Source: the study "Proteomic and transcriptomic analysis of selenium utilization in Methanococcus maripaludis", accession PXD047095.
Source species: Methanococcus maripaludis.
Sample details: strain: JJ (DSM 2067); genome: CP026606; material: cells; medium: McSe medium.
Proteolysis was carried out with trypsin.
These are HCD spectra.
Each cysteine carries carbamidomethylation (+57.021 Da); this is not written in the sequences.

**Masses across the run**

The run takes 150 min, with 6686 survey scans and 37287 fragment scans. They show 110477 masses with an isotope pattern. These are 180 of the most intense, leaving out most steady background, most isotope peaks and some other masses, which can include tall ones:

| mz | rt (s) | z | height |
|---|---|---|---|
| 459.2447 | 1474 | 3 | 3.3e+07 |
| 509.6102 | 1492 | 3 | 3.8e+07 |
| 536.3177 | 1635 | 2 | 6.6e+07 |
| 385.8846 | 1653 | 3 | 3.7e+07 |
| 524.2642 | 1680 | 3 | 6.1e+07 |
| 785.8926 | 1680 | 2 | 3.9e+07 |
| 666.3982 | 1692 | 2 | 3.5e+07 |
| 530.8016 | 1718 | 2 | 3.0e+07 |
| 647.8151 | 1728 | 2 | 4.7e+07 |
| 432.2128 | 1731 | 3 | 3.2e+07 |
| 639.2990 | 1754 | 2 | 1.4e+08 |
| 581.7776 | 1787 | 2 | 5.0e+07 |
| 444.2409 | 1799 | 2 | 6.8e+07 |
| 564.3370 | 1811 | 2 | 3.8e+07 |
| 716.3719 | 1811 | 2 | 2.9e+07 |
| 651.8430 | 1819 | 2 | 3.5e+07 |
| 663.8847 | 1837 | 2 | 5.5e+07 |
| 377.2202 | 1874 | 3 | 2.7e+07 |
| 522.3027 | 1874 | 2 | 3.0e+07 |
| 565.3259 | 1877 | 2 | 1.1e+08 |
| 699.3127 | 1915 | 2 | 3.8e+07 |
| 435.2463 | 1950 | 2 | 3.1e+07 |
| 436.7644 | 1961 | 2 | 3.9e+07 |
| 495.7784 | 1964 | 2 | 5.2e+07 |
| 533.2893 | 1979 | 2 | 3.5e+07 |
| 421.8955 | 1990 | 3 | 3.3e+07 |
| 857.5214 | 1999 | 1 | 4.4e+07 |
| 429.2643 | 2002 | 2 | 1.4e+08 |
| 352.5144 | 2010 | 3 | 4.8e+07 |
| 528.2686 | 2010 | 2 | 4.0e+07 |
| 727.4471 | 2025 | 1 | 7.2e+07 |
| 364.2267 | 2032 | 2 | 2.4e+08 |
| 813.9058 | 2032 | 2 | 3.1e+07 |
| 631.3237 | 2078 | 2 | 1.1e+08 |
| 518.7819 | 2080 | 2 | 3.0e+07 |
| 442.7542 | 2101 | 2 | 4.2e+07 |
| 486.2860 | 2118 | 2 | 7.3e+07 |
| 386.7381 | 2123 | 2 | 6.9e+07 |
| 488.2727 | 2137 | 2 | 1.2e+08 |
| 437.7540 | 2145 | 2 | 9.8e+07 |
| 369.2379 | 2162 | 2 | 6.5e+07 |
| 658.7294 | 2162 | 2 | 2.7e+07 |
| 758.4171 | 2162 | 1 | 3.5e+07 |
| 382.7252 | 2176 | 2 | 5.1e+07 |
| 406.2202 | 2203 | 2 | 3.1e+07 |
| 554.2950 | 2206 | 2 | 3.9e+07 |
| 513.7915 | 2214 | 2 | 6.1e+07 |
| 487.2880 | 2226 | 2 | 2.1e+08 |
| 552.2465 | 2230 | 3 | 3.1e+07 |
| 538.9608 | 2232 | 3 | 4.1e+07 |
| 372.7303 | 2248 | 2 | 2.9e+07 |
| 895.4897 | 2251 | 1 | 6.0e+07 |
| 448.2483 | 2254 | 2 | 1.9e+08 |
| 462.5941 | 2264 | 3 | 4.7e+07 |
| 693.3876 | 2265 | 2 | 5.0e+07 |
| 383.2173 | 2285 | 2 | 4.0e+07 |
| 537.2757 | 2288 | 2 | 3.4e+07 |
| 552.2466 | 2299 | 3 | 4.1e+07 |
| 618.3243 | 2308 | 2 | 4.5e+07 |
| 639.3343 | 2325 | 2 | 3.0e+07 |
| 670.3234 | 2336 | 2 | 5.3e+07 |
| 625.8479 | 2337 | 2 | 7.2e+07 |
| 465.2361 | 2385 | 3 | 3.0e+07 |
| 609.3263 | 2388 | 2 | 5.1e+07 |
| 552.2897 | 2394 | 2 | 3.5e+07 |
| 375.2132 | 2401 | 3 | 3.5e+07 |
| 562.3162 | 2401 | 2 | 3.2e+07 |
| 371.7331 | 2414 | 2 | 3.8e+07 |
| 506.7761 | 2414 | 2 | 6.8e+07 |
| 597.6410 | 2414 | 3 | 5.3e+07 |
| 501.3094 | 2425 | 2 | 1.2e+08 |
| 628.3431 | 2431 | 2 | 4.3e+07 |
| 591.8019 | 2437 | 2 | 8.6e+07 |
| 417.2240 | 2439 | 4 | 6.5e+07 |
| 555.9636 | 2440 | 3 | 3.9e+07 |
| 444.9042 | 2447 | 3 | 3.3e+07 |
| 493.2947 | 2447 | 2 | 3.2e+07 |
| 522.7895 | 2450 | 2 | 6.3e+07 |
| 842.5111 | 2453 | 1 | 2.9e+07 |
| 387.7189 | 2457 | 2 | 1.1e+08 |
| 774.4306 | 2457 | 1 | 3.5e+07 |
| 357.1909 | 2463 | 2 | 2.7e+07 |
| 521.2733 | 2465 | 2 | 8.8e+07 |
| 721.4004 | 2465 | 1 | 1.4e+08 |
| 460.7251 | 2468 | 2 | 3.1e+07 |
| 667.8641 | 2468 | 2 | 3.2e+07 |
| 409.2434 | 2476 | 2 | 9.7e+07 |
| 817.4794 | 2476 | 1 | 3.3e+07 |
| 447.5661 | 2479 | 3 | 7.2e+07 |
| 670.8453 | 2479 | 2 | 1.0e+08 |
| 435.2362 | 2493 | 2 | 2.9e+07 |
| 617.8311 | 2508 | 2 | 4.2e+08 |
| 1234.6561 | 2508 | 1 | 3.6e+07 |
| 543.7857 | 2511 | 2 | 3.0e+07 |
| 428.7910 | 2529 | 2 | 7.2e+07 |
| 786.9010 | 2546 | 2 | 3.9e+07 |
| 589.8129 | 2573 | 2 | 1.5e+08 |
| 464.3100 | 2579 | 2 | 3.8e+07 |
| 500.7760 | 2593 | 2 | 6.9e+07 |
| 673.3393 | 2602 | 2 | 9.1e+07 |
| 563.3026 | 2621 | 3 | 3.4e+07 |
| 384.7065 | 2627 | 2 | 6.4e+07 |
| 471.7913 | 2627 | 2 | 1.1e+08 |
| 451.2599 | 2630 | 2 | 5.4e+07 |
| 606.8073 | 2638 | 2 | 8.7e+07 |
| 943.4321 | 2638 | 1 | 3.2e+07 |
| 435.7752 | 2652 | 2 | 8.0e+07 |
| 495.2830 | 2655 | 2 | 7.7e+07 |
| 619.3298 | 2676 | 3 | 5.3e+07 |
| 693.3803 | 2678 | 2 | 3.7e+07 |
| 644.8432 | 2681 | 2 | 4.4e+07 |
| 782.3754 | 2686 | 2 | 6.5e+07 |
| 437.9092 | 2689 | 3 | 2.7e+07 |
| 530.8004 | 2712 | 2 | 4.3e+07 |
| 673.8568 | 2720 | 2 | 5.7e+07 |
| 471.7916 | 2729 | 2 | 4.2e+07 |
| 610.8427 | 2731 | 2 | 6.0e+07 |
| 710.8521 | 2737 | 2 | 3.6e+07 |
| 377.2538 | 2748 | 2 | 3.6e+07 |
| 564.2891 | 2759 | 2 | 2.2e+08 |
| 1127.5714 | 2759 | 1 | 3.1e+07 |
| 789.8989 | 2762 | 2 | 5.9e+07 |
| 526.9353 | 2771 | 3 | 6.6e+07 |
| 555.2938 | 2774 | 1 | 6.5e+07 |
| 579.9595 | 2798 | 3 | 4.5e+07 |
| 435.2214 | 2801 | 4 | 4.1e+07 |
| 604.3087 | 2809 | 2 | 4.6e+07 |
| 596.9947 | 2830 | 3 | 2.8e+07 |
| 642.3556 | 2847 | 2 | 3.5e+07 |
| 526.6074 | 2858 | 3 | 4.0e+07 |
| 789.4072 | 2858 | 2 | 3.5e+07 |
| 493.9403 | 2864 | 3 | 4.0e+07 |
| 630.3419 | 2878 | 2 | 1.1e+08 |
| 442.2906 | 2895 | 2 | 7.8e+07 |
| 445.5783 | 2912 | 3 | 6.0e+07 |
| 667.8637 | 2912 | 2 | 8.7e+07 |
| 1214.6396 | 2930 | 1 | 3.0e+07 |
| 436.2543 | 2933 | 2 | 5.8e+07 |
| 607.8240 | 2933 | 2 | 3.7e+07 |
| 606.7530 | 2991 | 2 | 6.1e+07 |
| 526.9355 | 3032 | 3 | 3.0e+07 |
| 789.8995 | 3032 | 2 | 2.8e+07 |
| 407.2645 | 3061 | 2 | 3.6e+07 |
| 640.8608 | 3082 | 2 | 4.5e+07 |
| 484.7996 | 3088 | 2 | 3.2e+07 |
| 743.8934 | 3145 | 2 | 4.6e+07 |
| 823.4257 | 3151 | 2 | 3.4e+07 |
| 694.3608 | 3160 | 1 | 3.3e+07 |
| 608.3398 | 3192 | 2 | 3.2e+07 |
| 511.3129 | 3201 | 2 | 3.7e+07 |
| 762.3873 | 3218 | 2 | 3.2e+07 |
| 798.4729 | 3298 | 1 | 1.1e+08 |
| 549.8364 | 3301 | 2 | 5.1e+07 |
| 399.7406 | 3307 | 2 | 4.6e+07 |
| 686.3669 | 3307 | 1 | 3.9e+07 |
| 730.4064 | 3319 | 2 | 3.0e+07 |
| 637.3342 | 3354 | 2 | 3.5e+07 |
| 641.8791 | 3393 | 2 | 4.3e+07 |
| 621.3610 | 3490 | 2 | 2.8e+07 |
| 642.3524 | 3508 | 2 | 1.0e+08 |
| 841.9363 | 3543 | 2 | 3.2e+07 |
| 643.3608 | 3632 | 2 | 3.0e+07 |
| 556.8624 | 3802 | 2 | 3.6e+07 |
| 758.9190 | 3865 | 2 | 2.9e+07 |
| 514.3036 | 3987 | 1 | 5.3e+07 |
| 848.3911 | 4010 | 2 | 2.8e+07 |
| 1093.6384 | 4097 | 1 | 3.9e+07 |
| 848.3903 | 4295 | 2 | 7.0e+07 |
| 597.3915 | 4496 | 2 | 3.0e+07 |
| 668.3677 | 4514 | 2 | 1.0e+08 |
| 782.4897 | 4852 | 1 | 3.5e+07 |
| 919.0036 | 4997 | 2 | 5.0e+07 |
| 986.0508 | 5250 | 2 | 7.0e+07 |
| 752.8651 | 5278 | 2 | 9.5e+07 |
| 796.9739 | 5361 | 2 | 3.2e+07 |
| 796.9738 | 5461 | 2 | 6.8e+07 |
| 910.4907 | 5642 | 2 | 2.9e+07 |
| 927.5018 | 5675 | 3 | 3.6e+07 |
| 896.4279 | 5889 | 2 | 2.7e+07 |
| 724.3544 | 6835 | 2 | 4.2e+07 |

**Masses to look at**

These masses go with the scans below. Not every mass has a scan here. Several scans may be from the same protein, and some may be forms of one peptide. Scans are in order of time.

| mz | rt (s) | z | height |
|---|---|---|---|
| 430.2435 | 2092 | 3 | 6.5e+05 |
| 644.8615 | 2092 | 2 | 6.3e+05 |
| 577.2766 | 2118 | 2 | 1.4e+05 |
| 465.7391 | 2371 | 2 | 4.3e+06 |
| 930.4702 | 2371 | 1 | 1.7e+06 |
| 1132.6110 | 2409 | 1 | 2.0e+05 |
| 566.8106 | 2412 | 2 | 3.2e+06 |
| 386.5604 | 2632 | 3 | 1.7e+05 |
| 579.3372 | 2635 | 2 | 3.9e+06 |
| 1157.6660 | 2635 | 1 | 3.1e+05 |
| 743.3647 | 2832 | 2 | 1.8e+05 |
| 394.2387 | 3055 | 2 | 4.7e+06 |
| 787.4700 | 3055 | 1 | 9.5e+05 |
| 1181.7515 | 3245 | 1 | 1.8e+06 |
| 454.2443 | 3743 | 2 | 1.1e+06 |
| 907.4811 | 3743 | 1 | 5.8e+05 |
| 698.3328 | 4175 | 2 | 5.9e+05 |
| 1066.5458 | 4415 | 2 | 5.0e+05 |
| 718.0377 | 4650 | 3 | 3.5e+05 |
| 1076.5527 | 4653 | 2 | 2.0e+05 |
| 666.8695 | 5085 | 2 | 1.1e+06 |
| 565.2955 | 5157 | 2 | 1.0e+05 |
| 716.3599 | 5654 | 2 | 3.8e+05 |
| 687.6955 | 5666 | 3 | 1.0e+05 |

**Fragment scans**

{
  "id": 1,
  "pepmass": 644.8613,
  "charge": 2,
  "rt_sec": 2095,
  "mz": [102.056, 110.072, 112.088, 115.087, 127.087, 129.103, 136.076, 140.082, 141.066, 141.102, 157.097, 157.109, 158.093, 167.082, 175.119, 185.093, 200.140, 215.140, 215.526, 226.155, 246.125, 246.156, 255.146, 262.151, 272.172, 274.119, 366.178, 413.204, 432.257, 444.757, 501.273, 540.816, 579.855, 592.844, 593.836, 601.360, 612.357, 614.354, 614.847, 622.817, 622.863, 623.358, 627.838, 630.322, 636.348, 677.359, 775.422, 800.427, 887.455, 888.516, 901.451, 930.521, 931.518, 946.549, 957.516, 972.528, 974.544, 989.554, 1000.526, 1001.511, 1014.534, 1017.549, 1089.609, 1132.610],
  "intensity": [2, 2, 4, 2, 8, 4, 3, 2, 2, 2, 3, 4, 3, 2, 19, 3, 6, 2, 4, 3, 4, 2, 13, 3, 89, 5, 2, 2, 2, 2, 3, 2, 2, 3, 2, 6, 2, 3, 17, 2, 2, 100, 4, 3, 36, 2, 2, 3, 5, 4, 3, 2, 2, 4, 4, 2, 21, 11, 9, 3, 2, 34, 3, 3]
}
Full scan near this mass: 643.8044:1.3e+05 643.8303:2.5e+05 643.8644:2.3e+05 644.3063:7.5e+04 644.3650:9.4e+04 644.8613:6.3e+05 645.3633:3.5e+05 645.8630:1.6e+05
Call: RGQK(carb)VYLEPR [probable, 90%]
Source protein: Uncharacterized iron-sulfur protein MMP1067 (MMP1067, Q6LYC4)
Annotated peaks: 272.17 (y2), 636.35 (p-NH3++), 1017.55 (b8), 175.12 (y1), 255.15 (y2-NH3), 989.55 (a8), 1000.53 (b8-NH3), 157.11 (y1-H2O), 112.09 (immonium R-NH3), 158.09 (y1-NH3), 136.08 (immonium Y), 1132.61 (y9), 775.42 (b6), 612.36 (b5), 444.76 (b7++), 677.36 (y5), 102.06 (immonium E)

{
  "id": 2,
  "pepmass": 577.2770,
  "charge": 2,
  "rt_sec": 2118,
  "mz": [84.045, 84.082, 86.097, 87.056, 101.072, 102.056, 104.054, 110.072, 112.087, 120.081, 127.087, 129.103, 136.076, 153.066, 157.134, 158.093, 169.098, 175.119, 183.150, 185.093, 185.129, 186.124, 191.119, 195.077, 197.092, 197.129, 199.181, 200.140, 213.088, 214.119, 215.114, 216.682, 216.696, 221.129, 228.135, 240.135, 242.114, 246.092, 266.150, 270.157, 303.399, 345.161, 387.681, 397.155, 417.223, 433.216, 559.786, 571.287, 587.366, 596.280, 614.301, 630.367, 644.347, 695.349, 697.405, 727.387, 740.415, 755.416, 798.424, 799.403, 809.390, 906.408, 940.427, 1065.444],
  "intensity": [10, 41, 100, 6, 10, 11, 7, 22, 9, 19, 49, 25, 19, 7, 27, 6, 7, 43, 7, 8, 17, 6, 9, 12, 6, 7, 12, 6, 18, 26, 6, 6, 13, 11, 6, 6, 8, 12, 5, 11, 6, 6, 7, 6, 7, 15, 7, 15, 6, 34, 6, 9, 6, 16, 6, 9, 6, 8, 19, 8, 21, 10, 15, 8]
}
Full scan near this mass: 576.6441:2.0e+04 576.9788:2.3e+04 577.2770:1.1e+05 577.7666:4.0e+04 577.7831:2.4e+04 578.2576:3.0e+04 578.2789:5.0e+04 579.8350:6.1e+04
Call: VNMNVYSNGR [secure, 99%]
Source protein: Glutamyl-tRNA(Gln) amidotransferase subunit D (gatD, P61400)
Annotated peaks: 175.12 (y1), 596.28 (y5), 214.12 (b2), 809.39 (y7), 136.08 (immonium Y), 695.35 (y6), 940.43 (y8), 433.22 (y4), 112.09 (immonium R-NH3), 104.05 (immonium M), 215.11 (y2-NH3), 186.12 (a2), 87.06 (immonium N), 158.09 (y1-NH3), 345.16 (b3), 197.09 (b2-NH3)

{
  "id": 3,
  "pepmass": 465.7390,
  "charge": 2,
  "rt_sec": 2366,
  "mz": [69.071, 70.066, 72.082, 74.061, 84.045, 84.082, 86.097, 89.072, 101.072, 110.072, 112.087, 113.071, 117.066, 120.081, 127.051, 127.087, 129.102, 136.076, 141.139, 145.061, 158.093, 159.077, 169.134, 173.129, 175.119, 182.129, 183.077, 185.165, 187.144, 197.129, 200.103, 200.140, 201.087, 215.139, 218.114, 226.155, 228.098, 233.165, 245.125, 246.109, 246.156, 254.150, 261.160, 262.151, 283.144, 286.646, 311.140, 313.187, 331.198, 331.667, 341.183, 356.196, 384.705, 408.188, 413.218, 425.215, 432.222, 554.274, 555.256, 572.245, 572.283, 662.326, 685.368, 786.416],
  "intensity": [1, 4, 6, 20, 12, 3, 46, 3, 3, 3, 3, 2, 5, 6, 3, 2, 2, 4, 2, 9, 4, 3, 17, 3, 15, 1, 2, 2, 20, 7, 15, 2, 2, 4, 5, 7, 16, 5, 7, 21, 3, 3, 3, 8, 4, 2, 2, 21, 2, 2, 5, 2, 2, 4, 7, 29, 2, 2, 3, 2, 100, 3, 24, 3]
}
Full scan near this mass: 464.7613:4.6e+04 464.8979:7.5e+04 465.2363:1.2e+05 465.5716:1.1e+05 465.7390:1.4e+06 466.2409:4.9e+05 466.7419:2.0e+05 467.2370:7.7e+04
Call: SGTIFYSR [secure, 99%]
Source protein: Tetrahydromethanopterin S-methyltransferase subunit H (mtrH, Q6LWY7)
Annotated peaks: 572.28 (y4), 86.10 (immonium L/I), 425.22 (y3), 685.37 (y5), 246.11 (b3), 74.06 (immonium T), 187.14 (int(TI-CO)), 228.10 (b3-H2O), 175.12 (y1), 145.06 (b2), 262.15 (y2), 245.13 (y2-NH3), 413.22 (y7-H2O++), 197.13 (int(TI-H2O)), 120.08 (immonium F), 117.07 (a2), 341.18 (b4-H2O), 233.17 (int(IF-CO)), 218.11 (a3), 215.14 (int(TI)), 283.14 (int(FY-CO)), 136.08 (immonium Y), 408.19 (y3-NH3), 158.09 (y1-NH3), 786.42 (y6), 261.16 (int(IF)), 127.05 (b2-H2O), 555.26 (y4-NH3), 112.09 (immonium R-NH3), 159.08 (int(GT)), 554.27 (y4-H2O), 311.14 (int(FY)), 384.71 (y6-H2O++), 286.65 (y4++)

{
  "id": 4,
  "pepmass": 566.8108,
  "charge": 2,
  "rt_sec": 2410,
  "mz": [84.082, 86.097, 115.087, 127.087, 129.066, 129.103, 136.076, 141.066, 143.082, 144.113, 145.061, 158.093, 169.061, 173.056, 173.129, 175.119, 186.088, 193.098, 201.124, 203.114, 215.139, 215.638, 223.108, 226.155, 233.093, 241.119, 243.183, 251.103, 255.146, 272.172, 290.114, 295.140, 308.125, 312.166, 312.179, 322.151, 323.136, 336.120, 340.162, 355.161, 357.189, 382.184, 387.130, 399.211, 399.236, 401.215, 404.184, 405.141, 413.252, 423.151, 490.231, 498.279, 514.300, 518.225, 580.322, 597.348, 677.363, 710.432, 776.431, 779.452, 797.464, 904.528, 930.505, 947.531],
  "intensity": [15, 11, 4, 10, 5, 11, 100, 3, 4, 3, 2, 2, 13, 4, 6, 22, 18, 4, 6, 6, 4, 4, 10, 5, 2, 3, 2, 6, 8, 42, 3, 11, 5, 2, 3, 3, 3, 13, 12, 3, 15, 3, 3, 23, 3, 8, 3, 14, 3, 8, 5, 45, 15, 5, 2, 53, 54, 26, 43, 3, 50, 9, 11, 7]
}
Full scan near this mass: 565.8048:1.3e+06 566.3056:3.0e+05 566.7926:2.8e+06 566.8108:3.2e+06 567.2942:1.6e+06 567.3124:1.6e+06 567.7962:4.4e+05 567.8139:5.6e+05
Compared with scan 1, the neutral mass is about 156.10 Da lighter. Recurring here: that scan's y1, y2 and y5.
Call: GQK(carb)VYLEPR [probable, 90%]
Source protein: Uncharacterized iron-sulfur protein MMP1067 (MMP1067, Q6LYC4)
Annotated peaks: 136.08 (immonium Y), 677.36 (y5), 776.43 (y6), 272.17 (y2), 175.12 (y1), 186.09 (b2), 357.19 (b3), 514.30 (y4), 169.06 (b2-NH3), 340.16 (b3-NH3), 930.51 (y7-NH3), 86.10 (immonium L/I), 401.22 (y3), 255.15 (y2-NH3), 947.53 (y7), 399.24 (int(QK(carb)V)), 158.09 (a2)

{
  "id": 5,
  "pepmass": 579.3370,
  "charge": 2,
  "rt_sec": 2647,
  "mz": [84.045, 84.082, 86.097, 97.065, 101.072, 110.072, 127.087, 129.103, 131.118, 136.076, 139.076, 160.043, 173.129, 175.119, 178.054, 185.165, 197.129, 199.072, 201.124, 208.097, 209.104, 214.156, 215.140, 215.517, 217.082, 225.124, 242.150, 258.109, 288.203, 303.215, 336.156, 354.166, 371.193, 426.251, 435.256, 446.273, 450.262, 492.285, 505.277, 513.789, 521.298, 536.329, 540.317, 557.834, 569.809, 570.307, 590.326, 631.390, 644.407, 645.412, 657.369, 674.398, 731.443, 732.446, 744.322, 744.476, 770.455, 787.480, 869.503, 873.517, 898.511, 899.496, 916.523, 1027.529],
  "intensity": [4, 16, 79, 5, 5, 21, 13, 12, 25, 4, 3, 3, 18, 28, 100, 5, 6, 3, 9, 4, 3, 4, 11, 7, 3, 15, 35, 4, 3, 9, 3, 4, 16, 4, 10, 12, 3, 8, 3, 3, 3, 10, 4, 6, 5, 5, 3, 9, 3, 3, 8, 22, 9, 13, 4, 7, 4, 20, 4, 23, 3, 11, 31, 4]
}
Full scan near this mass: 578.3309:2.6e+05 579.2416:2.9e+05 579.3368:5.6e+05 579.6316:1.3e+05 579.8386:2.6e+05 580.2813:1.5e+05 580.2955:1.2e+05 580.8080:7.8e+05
Call: LQEIGK(carb)SAIR [probable, 85%]
Source protein: Uncharacterized iron-sulfur protein MMP1067 (MMP1067, Q6LYC4)
Annotated peaks: 86.10 (immonium L/I), 242.15 (b2), 916.52 (y8), 175.12 (y1), 674.40 (y6), 787.48 (y7), 371.19 (b3), 225.12 (b2-NH3), 446.27 (y4), 899.50 (y8-NH3), 657.37 (y6-NH3), 492.29 (b9++), 101.07 (immonium Q), 258.11 (int(QE)), 770.46 (y7-NH3), 84.05 (immonium E-H2O), 214.16 (a2), 354.17 (b3-NH3), 513.79 (y9-H2O++), 898.51 (y8-H2O), 288.20 (y2)

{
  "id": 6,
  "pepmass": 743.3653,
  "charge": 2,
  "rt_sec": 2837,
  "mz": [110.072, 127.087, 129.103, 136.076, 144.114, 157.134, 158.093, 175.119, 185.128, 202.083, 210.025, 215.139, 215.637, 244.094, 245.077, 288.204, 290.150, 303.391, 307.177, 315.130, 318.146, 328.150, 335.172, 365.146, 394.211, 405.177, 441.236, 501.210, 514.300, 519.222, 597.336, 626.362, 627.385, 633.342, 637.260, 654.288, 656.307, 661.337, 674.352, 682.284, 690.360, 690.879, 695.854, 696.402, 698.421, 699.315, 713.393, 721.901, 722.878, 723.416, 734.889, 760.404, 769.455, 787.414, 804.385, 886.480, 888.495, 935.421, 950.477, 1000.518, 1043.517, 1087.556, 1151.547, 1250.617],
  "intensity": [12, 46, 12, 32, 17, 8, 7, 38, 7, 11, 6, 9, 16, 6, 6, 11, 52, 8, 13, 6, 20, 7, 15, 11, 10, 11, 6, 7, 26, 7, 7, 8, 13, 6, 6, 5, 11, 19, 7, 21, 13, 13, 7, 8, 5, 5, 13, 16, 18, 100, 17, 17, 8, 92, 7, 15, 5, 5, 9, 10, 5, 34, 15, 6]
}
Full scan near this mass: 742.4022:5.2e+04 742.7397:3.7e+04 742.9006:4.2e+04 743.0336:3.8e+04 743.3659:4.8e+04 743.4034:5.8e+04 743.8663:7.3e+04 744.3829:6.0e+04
Call: K(carb)YSNYPGPTLM(ox)R [favoured, 65%]; or (carb)-KYSNYPGPTLM(ox)R [outside chance, 10%]
The site of the modification is ambiguous.
Source protein: Uncharacterized iron-sulfur protein MMP1067 (MMP1067, Q6LYC4), if the peptide is right
Annotated peaks (best match): 723.42 (y7-CH4SO), 787.41 (y7), 175.12 (y1), 1087.56 (y10-CH4SO), 136.08 (immonium Y), 682.28 (b5-NH3), 318.15 (b2-NH3), 144.11 (a1), 886.48 (y8-CH4SO), 1151.55 (y10), 335.17 (b2), 307.18 (a2), 690.36 (y6), 656.31 (b11++), 365.15 (int(YSN)), 405.18 (b3-NH3), 394.21 (y7++), 1000.52 (y9-CH4SO), 950.48 (y8), 626.36 (y6-CH4SO), 519.22 (b4-NH3), 158.09 (y1-NH3), 633.34 (y5), 1250.62 (y11-CH4SO), 699.32 (b5)

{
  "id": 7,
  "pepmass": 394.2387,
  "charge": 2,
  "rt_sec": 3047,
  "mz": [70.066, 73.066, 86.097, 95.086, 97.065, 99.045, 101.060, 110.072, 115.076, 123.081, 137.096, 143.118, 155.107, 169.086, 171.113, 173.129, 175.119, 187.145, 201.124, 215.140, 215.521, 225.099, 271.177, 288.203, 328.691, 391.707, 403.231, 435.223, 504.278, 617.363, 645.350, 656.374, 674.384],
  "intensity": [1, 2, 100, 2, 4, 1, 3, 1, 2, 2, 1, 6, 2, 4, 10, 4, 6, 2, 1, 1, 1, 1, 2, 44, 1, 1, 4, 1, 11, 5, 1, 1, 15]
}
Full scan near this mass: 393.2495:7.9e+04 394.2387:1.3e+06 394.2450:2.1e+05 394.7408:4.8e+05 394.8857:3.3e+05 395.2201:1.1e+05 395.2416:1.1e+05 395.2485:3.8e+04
Call: LGLTDIR [secure, 99%]
Source protein: Phenylalanine--tRNA ligase alpha subunit (pheS, A0A2L1CBI2)
Annotated peaks: 86.10 (immonium L/I), 288.20 (y2), 674.38 (y6), 504.28 (y4), 171.11 (b2), 175.12 (y1), 143.12 (a2), 617.36 (y5), 403.23 (y3), 271.18 (y2-NH3), 187.15 (int(LT-CO)), 328.69 (y6-H2O++), 656.37 (y6-H2O), 215.14 (int(LT))

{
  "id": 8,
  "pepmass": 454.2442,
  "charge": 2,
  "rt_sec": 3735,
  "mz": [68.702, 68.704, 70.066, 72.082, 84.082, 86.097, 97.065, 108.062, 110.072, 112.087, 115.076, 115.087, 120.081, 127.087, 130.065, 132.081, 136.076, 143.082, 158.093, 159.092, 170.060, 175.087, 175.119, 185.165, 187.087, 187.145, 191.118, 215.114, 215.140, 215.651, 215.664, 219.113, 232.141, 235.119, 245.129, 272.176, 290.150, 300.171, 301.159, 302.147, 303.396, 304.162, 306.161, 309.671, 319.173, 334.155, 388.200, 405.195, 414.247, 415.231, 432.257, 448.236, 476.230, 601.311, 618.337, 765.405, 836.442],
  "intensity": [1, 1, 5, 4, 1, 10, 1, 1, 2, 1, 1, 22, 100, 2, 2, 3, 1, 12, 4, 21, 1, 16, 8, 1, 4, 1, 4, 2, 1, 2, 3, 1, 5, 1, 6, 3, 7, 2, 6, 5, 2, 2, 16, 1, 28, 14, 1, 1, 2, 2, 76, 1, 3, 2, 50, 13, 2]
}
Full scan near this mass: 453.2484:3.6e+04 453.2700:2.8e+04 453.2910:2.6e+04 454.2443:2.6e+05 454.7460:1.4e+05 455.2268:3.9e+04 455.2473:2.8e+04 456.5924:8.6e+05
Call: AAFWLSGR [secure, 99%]
Source protein: Phenylalanine--tRNA ligase alpha subunit (pheS, A0A2L1CBI2)
Annotated peaks: 120.08 (immonium F), 432.26 (y4), 618.34 (y5), 319.17 (y3), 115.09 (a2), 159.09 (immonium W), 306.16 (int(FW-CO)), 334.16 (int(FW)), 765.41 (y6), 143.08 (b2), 86.10 (immonium L/I), 175.12 (y1), 290.15 (b3), 301.16 (y3-H2O), 302.15 (y3-NH3), 232.14 (y2), 191.12 (int(AF-CO)), 158.09 (y1-NH3), 272.18 (int(WL-CO)), 476.23 (b4), 215.11 (y2-NH3), 415.23 (y4-NH3), 601.31 (y5-NH3), 300.17 (int(WL)), 414.25 (y4-H2O), 836.44 (y7), 309.67 (y5++), 219.11 (int(AF)), 405.20 (int(AFW)), 112.09 (immonium R-NH3), 448.24 (a4)

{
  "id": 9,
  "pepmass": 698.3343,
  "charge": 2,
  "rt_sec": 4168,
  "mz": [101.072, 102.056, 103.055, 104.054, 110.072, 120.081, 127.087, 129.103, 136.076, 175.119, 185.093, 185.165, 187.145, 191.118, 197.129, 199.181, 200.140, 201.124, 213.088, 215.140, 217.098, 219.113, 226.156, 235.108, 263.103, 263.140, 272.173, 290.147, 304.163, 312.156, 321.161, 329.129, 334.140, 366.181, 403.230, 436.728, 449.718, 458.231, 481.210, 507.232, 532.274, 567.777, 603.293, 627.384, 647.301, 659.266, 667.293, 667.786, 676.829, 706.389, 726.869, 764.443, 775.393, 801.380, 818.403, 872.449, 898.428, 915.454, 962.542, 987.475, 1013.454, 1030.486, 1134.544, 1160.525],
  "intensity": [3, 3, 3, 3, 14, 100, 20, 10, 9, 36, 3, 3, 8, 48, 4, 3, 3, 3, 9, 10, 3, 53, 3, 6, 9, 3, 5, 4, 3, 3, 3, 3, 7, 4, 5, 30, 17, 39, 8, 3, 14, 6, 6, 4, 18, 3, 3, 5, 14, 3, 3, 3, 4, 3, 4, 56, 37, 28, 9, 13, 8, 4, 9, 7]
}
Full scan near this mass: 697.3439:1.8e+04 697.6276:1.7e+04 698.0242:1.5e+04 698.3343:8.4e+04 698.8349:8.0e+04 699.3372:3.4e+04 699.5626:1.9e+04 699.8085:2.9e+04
Call: FAFDPK(carb)DEIDR [uncertain, 55%]; or FAFDPK(carb)DELDR [outside chance, 30%]
I/L variants: identical fragment masses.
Source protein: Uncharacterized iron-sulfur protein MMP1067 (MMP1067, Q6LYC4)
Annotated peaks (best match): 120.08 (immonium F), 219.11 (b2), 191.12 (a2), 458.23 (y7++), 898.43 (y7-NH3), 175.12 (y1), 915.45 (y7), 647.30 (y5), 449.72 (y7-NH3++), 532.27 (y4), 263.10 (int(FD)), 213.09 (int(DP)), 1013.45 (y8-NH3), 481.21 (b4), 334.14 (int(AFD)), 1160.53 (y9-NH3), 235.11 (int(FD-CO)), 403.23 (y3), 290.15 (y2), 366.18 (b3), 1030.49 (y8), 818.40 (y6), 507.23 (y8-NH3++), 801.38 (y6-NH3), 102.06 (immonium E), 185.09 (int(DP-CO))

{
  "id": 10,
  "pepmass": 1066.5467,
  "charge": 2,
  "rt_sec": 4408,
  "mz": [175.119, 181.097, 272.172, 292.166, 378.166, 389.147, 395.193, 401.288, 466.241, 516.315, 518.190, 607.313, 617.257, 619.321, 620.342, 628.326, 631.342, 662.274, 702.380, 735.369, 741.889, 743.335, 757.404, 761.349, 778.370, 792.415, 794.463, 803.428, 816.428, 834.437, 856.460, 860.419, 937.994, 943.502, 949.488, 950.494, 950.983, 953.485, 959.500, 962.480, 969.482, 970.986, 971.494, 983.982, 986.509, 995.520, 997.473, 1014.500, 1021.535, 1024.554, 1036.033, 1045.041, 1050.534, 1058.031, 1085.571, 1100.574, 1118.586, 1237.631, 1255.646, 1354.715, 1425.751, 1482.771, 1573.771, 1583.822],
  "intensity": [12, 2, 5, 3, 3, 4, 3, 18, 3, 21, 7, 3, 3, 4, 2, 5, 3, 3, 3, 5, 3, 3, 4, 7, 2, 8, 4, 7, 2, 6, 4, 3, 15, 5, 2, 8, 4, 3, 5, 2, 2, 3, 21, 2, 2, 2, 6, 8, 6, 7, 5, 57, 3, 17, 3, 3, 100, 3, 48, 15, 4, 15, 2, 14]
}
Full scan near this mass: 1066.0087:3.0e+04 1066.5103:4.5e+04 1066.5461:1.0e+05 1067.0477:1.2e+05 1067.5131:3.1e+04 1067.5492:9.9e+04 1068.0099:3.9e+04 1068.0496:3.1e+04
Call: VDYK(carb)TGAVHPAFTADDLIR [favoured, 75%]; or (carb)-VDYKTGAVHPAFTADDLIR [outside chance, 10%]
The site of the modification is ambiguous.
Source protein: Glutamyl-tRNA(Gln) amidotransferase subunit D (gatD, P61400)
Annotated peaks (best match): 1118.59 (y10), 1255.65 (y11), 516.32 (y4), 401.29 (y3), 1058.03 (p-NH3++), 1482.77 (y14), 1354.72 (y12), 1583.82 (y15), 175.12 (y1), 950.49 (y8), 792.42 (y15++), 1014.50 (b9), 761.35 (b7-NH3), 803.43 (y7), 1021.54 (y9), 997.47 (b9-NH3), 959.50 (y17++), 628.33 (y11++), 950.98 (y17-NH3++), 1425.75 (y13), 619.32 (y11-H2O++), 1237.63 (y11-H2O), 860.42 (b8-NH3), 378.17 (b3), 741.89 (y14++), 631.34 (y5), 1100.57 (y10-H2O), 702.38 (y6), 778.37 (b7), 986.51 (a9)

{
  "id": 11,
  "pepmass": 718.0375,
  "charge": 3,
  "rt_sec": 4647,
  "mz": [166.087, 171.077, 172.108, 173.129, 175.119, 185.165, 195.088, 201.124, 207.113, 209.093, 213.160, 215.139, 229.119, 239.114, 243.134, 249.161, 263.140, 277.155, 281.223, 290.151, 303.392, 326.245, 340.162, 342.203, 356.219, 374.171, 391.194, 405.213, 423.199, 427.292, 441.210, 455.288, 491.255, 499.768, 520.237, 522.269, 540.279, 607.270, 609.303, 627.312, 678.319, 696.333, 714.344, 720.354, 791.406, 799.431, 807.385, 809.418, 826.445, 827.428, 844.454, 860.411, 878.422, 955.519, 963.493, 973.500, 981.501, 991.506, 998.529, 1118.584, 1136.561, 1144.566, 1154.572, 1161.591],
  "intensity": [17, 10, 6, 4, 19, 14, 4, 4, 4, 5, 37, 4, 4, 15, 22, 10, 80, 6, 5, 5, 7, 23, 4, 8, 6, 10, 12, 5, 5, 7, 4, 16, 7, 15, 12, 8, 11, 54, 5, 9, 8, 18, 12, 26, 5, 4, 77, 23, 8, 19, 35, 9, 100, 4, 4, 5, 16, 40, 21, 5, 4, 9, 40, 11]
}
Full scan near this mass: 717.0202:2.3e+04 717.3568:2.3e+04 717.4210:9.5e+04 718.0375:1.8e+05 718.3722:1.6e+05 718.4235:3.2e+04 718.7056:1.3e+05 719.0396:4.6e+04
Call: THTTVSSIK(carb)YLASLSESER [probable, 90%]
Source protein: Phenylalanine--tRNA ligase alpha subunit (pheS, A0A2L1CBI2)
Annotated peaks: 878.42 (y8), 807.39 (y7), 607.27 (y5), 1154.57 (y10), 991.51 (y9), 720.35 (y6), 809.42 (b8-H2O), 998.53 (b9), 827.43 (b8), 175.12 (y1), 696.33 (b7-H2O), 981.50 (b9-NH3), 239.11 (b2), 499.77 (b9++), 714.34 (b7), 391.19 (y3), 520.24 (y4), 1161.59 (b10), 540.28 (b5), 249.16 (int(YL-CO)), 374.17 (y3-NH3), 860.41 (y8-H2O), 627.31 (b6), 1144.57 (b10-NH3), 522.27 (b5-H2O), 491.26 (b9-NH3++), 277.16 (int(YL)), 973.50 (y9-H2O), 423.20 (b4-H2O), 609.30 (b6-H2O), 405.21 (b8-H2O++), 340.16 (b3), 201.12 (int(TV)), 173.13 (int(TV-CO)), 799.43 (a8), 441.21 (b4), 1136.56 (y10-H2O)

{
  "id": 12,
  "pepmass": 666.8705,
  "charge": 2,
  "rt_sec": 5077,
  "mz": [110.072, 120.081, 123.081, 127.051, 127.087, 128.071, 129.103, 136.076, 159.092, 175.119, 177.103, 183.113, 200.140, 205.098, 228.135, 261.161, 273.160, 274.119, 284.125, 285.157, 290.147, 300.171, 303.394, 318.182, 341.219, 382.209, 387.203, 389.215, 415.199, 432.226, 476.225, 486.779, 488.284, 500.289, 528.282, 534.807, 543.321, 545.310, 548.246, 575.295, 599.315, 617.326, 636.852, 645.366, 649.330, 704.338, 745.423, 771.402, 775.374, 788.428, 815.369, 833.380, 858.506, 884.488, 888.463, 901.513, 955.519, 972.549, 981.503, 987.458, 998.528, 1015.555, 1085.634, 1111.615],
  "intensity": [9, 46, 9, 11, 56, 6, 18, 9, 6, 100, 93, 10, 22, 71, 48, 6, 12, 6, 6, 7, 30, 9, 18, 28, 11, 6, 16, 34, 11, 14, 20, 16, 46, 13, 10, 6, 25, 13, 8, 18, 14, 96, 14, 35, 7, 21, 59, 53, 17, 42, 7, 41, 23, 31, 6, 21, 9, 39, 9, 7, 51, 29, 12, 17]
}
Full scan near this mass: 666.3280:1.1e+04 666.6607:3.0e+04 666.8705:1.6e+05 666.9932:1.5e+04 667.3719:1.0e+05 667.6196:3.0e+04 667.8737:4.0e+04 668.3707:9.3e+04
Call: GFLNLK(carb)EVVDR [probable, 90%]
Source protein: Phenylalanine--tRNA ligase alpha subunit (pheS, A0A2L1CBI2)
Annotated peaks: 175.12 (y1), 617.33 (y5), 177.10 (a2), 205.10 (b2), 771.40 (y6-NH3), 998.53 (y8-NH3), 228.14 (int(LN)), 488.28 (y4), 120.08 (immonium F), 788.43 (y6), 389.22 (y3), 884.49 (y7-NH3), 290.15 (y2), 1015.56 (y8), 318.18 (b3), 200.14 (int(LN-CO)), 901.51 (y7), 1111.62 (y9-NH3), 599.32 (y5-H2O), 432.23 (b4), 545.31 (b5), 415.20 (b4-NH3), 341.22 (int(LNL)), 528.28 (b5-NH3), 300.17 (b3-H2O), 261.16 (int(FL))

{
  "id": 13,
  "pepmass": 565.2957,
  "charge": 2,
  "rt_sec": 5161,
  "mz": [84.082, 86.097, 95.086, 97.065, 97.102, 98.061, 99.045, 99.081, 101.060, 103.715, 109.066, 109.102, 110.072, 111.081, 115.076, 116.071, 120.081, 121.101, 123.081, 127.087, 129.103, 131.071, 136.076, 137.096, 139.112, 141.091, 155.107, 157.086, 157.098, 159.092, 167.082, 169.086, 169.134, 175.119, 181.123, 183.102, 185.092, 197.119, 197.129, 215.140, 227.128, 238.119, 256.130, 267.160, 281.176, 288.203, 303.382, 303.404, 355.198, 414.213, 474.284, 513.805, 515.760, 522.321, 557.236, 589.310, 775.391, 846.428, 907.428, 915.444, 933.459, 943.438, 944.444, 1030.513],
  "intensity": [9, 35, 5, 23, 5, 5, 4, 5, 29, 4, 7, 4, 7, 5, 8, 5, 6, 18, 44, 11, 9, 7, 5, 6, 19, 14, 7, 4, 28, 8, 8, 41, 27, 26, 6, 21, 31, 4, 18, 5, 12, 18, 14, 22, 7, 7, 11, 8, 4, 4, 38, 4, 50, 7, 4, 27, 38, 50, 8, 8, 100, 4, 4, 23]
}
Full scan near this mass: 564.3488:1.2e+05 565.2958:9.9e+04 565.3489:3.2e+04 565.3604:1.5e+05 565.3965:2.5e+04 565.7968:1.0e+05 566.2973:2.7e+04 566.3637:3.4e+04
Call: VPSAWDWLR [secure, 99%]
Source protein: Tetrahydromethanopterin S-methyltransferase subunit H (mtrH, Q6LWY7)
Annotated peaks: 933.46 (y7), 846.43 (y6), 515.76 (y8++), 474.28 (y3), 775.39 (y5), 86.10 (immonium L/I), 185.09 (int(PS)), 157.10 (int(PS-CO)), 169.13 (a2), 589.31 (y4), 175.12 (y1), 1030.51 (y8), 197.13 (b2), 238.12 (int(PSA-H2O)), 256.13 (int(PSA)), 159.09 (immonium W), 167.08 (int(PS-H2O)), 915.44 (y7-H2O), 288.20 (y2), 557.24 (int(PSAWD)), 355.20 (b4)

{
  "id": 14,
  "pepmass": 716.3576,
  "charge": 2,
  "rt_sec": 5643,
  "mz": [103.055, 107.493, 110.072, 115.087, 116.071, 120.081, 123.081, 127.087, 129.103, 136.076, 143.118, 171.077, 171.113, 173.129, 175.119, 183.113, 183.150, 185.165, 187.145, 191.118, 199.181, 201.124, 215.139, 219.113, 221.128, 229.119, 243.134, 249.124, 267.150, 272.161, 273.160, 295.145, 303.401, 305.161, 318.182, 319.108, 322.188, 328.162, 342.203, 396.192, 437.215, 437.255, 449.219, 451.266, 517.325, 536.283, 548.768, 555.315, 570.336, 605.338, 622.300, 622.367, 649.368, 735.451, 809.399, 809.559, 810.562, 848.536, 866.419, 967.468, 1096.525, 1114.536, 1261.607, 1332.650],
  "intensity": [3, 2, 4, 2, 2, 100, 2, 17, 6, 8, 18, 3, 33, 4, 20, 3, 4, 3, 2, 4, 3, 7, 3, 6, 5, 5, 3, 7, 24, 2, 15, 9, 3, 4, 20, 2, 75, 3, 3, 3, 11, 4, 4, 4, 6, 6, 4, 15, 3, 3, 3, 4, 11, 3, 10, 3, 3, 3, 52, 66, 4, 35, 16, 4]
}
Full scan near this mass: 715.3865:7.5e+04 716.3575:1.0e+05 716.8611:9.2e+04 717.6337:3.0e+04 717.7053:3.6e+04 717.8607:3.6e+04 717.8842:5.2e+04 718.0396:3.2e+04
Call: VAFFTGCLVDFR [secure, 99%]
Source protein: Uncharacterized iron-sulfur protein MMP1067 (MMP1067, Q6LYC4)
Annotated peaks: 120.08 (immonium F), 322.19 (y2), 967.47 (y8), 866.42 (y7), 1114.54 (y9), 171.11 (b2), 267.15 (int(FF-CO)), 318.18 (b3), 175.12 (y1), 143.12 (a2), 1261.61 (y10), 437.22 (y3), 649.37 (y5), 809.40 (y6), 295.15 (int(FF)), 249.12 (int(FT)), 219.11 (int(AF)), 536.28 (y4), 221.13 (int(FT-CO)), 1332.65 (y11), 548.77 (y9-H2O++), 191.12 (int(AF-CO)), 1096.53 (y9-H2O), 305.16 (y2-NH3), 622.30 (y10-H2O++), 396.19 (int(FFT)), 319.11 (int(TGC))

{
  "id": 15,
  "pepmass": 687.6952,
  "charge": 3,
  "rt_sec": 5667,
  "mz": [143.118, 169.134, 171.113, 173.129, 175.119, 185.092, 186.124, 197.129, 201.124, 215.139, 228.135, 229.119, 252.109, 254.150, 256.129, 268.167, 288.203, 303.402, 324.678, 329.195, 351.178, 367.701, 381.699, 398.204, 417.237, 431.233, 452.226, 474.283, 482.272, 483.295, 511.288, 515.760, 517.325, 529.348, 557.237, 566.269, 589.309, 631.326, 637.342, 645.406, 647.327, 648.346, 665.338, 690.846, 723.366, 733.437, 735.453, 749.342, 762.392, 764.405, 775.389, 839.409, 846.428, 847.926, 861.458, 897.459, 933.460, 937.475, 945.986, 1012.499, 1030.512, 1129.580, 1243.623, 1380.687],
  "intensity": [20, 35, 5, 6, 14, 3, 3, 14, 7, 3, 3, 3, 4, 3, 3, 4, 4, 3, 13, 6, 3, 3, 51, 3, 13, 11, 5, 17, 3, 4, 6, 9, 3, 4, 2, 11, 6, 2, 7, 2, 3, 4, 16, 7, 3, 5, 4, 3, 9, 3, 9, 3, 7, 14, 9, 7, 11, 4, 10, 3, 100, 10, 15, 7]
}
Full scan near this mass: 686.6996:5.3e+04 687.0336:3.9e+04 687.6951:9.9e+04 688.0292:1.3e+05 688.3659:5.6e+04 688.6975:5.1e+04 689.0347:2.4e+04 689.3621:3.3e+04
Compared with scan 13, the neutral mass is about 931.49 Da heavier. Shared peaks include scan 13's y2, y3, y4, y5, y6, y7, y8 and y8++.
Call: GLPVGSGIHNVPSAWDWLR [secure, 99%]
Source protein: Tetrahydromethanopterin S-methyltransferase subunit H (mtrH, Q6LWY7)
Annotated peaks: 1030.51 (y8), 169.13 (int(PV-CO)), 143.12 (a2), 474.28 (y3), 1243.62 (y10), 847.93 (y15++), 175.12 (y1), 197.13 (int(PV)), 933.46 (y7), 1129.58 (y9), 945.99 (y17++), 515.76 (y8++), 775.39 (y5), 897.46 (y16++), 690.85 (y11++), 846.43 (y6), 1380.69 (y11), 511.29 (b6), 589.31 (y4), 171.11 (b2), 252.11 (int(HN)), 483.30 (a6), 288.20 (y2), 268.17 (b3), 937.48 (y17-NH3++), 351.18 (int(HNV)), 185.09 (int(PS)), 1012.50 (y8-H2O), 254.15 (int(PVG)), 839.41 (y15-NH3++), 256.13 (int(PSA)), 398.20 (int(NVPS)), 557.24 (int(PSAWD))

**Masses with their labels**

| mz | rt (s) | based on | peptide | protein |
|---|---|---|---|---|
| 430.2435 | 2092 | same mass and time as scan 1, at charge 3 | RGQK(carb)VYLEPR | MMP1067 |
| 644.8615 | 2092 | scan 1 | RGQK(carb)VYLEPR | MMP1067 |
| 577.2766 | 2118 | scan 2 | VNMNVYSNGR | gatD |
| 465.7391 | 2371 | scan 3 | SGTIFYSR | mtrH |
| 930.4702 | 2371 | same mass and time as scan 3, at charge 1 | SGTIFYSR | mtrH |
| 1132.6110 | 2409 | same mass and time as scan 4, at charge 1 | GQK(carb)VYLEPR | MMP1067 |
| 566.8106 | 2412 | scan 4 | GQK(carb)VYLEPR | MMP1067 |
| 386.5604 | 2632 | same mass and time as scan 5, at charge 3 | LQEIGK(carb)SAIR | MMP1067 |
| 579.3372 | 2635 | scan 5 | LQEIGK(carb)SAIR | MMP1067 |
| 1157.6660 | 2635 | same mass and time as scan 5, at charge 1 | LQEIGK(carb)SAIR | MMP1067 |
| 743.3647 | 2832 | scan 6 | K(carb)YSNYPGPTLM(ox)R (uncertain) | MMP1067, if the peptide is right |
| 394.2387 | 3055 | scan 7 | LGLTDIR | pheS |
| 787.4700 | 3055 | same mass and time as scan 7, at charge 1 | LGLTDIR | pheS |
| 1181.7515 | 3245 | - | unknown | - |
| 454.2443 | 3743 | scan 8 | AAFWLSGR | pheS |
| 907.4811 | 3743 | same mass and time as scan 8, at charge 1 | AAFWLSGR | pheS |
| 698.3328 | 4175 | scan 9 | FAFDPK(carb)DEIDR (I or L uncertain) | MMP1067 |
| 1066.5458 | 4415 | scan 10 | VDYK(carb)TGAVHPAFTADDLIR (site uncertain) | gatD |
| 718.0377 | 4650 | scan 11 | THTTVSSIK(carb)YLASLSESER | pheS |
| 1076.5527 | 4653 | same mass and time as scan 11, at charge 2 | THTTVSSIK(carb)YLASLSESER | pheS |
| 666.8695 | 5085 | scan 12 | GFLNLK(carb)EVVDR | pheS |
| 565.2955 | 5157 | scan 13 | VPSAWDWLR | mtrH |
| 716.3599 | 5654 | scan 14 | VAFFTGCLVDFR | MMP1067 |
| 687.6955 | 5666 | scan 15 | GLPVGSGIHNVPSAWDWLR | mtrH |

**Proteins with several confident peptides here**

- Scans 1, 4, 5, 9 and 14: 5 peptides of Uncharacterized iron-sulfur protein MMP1067 (MMP1067, Q6LYC4). These scans cover residues 167-177, 265-286 and 390-399 of its 494 residues. Scan 6 may belong here too.
- Scans 2 and 10: 2 peptides of Glutamyl-tRNA(Gln) amidotransferase subunit D (gatD, P61400). These scans cover residues 89-107 and 355-364 of its 418 residues.
- Scans 3, 13 and 15: 3 peptides of Tetrahydromethanopterin S-methyltransferase subunit H (mtrH, Q6LWY7). These scans cover residues 30-37 and 220-238 of its 319 residues.
- Scans 7, 8, 11 and 12: 4 peptides of Phenylalanine--tRNA ligase alpha subunit (pheS, A0A2L1CBI2). These scans cover residues 39-46, 166-176, 337-355 and 477-483 of its 501 residues.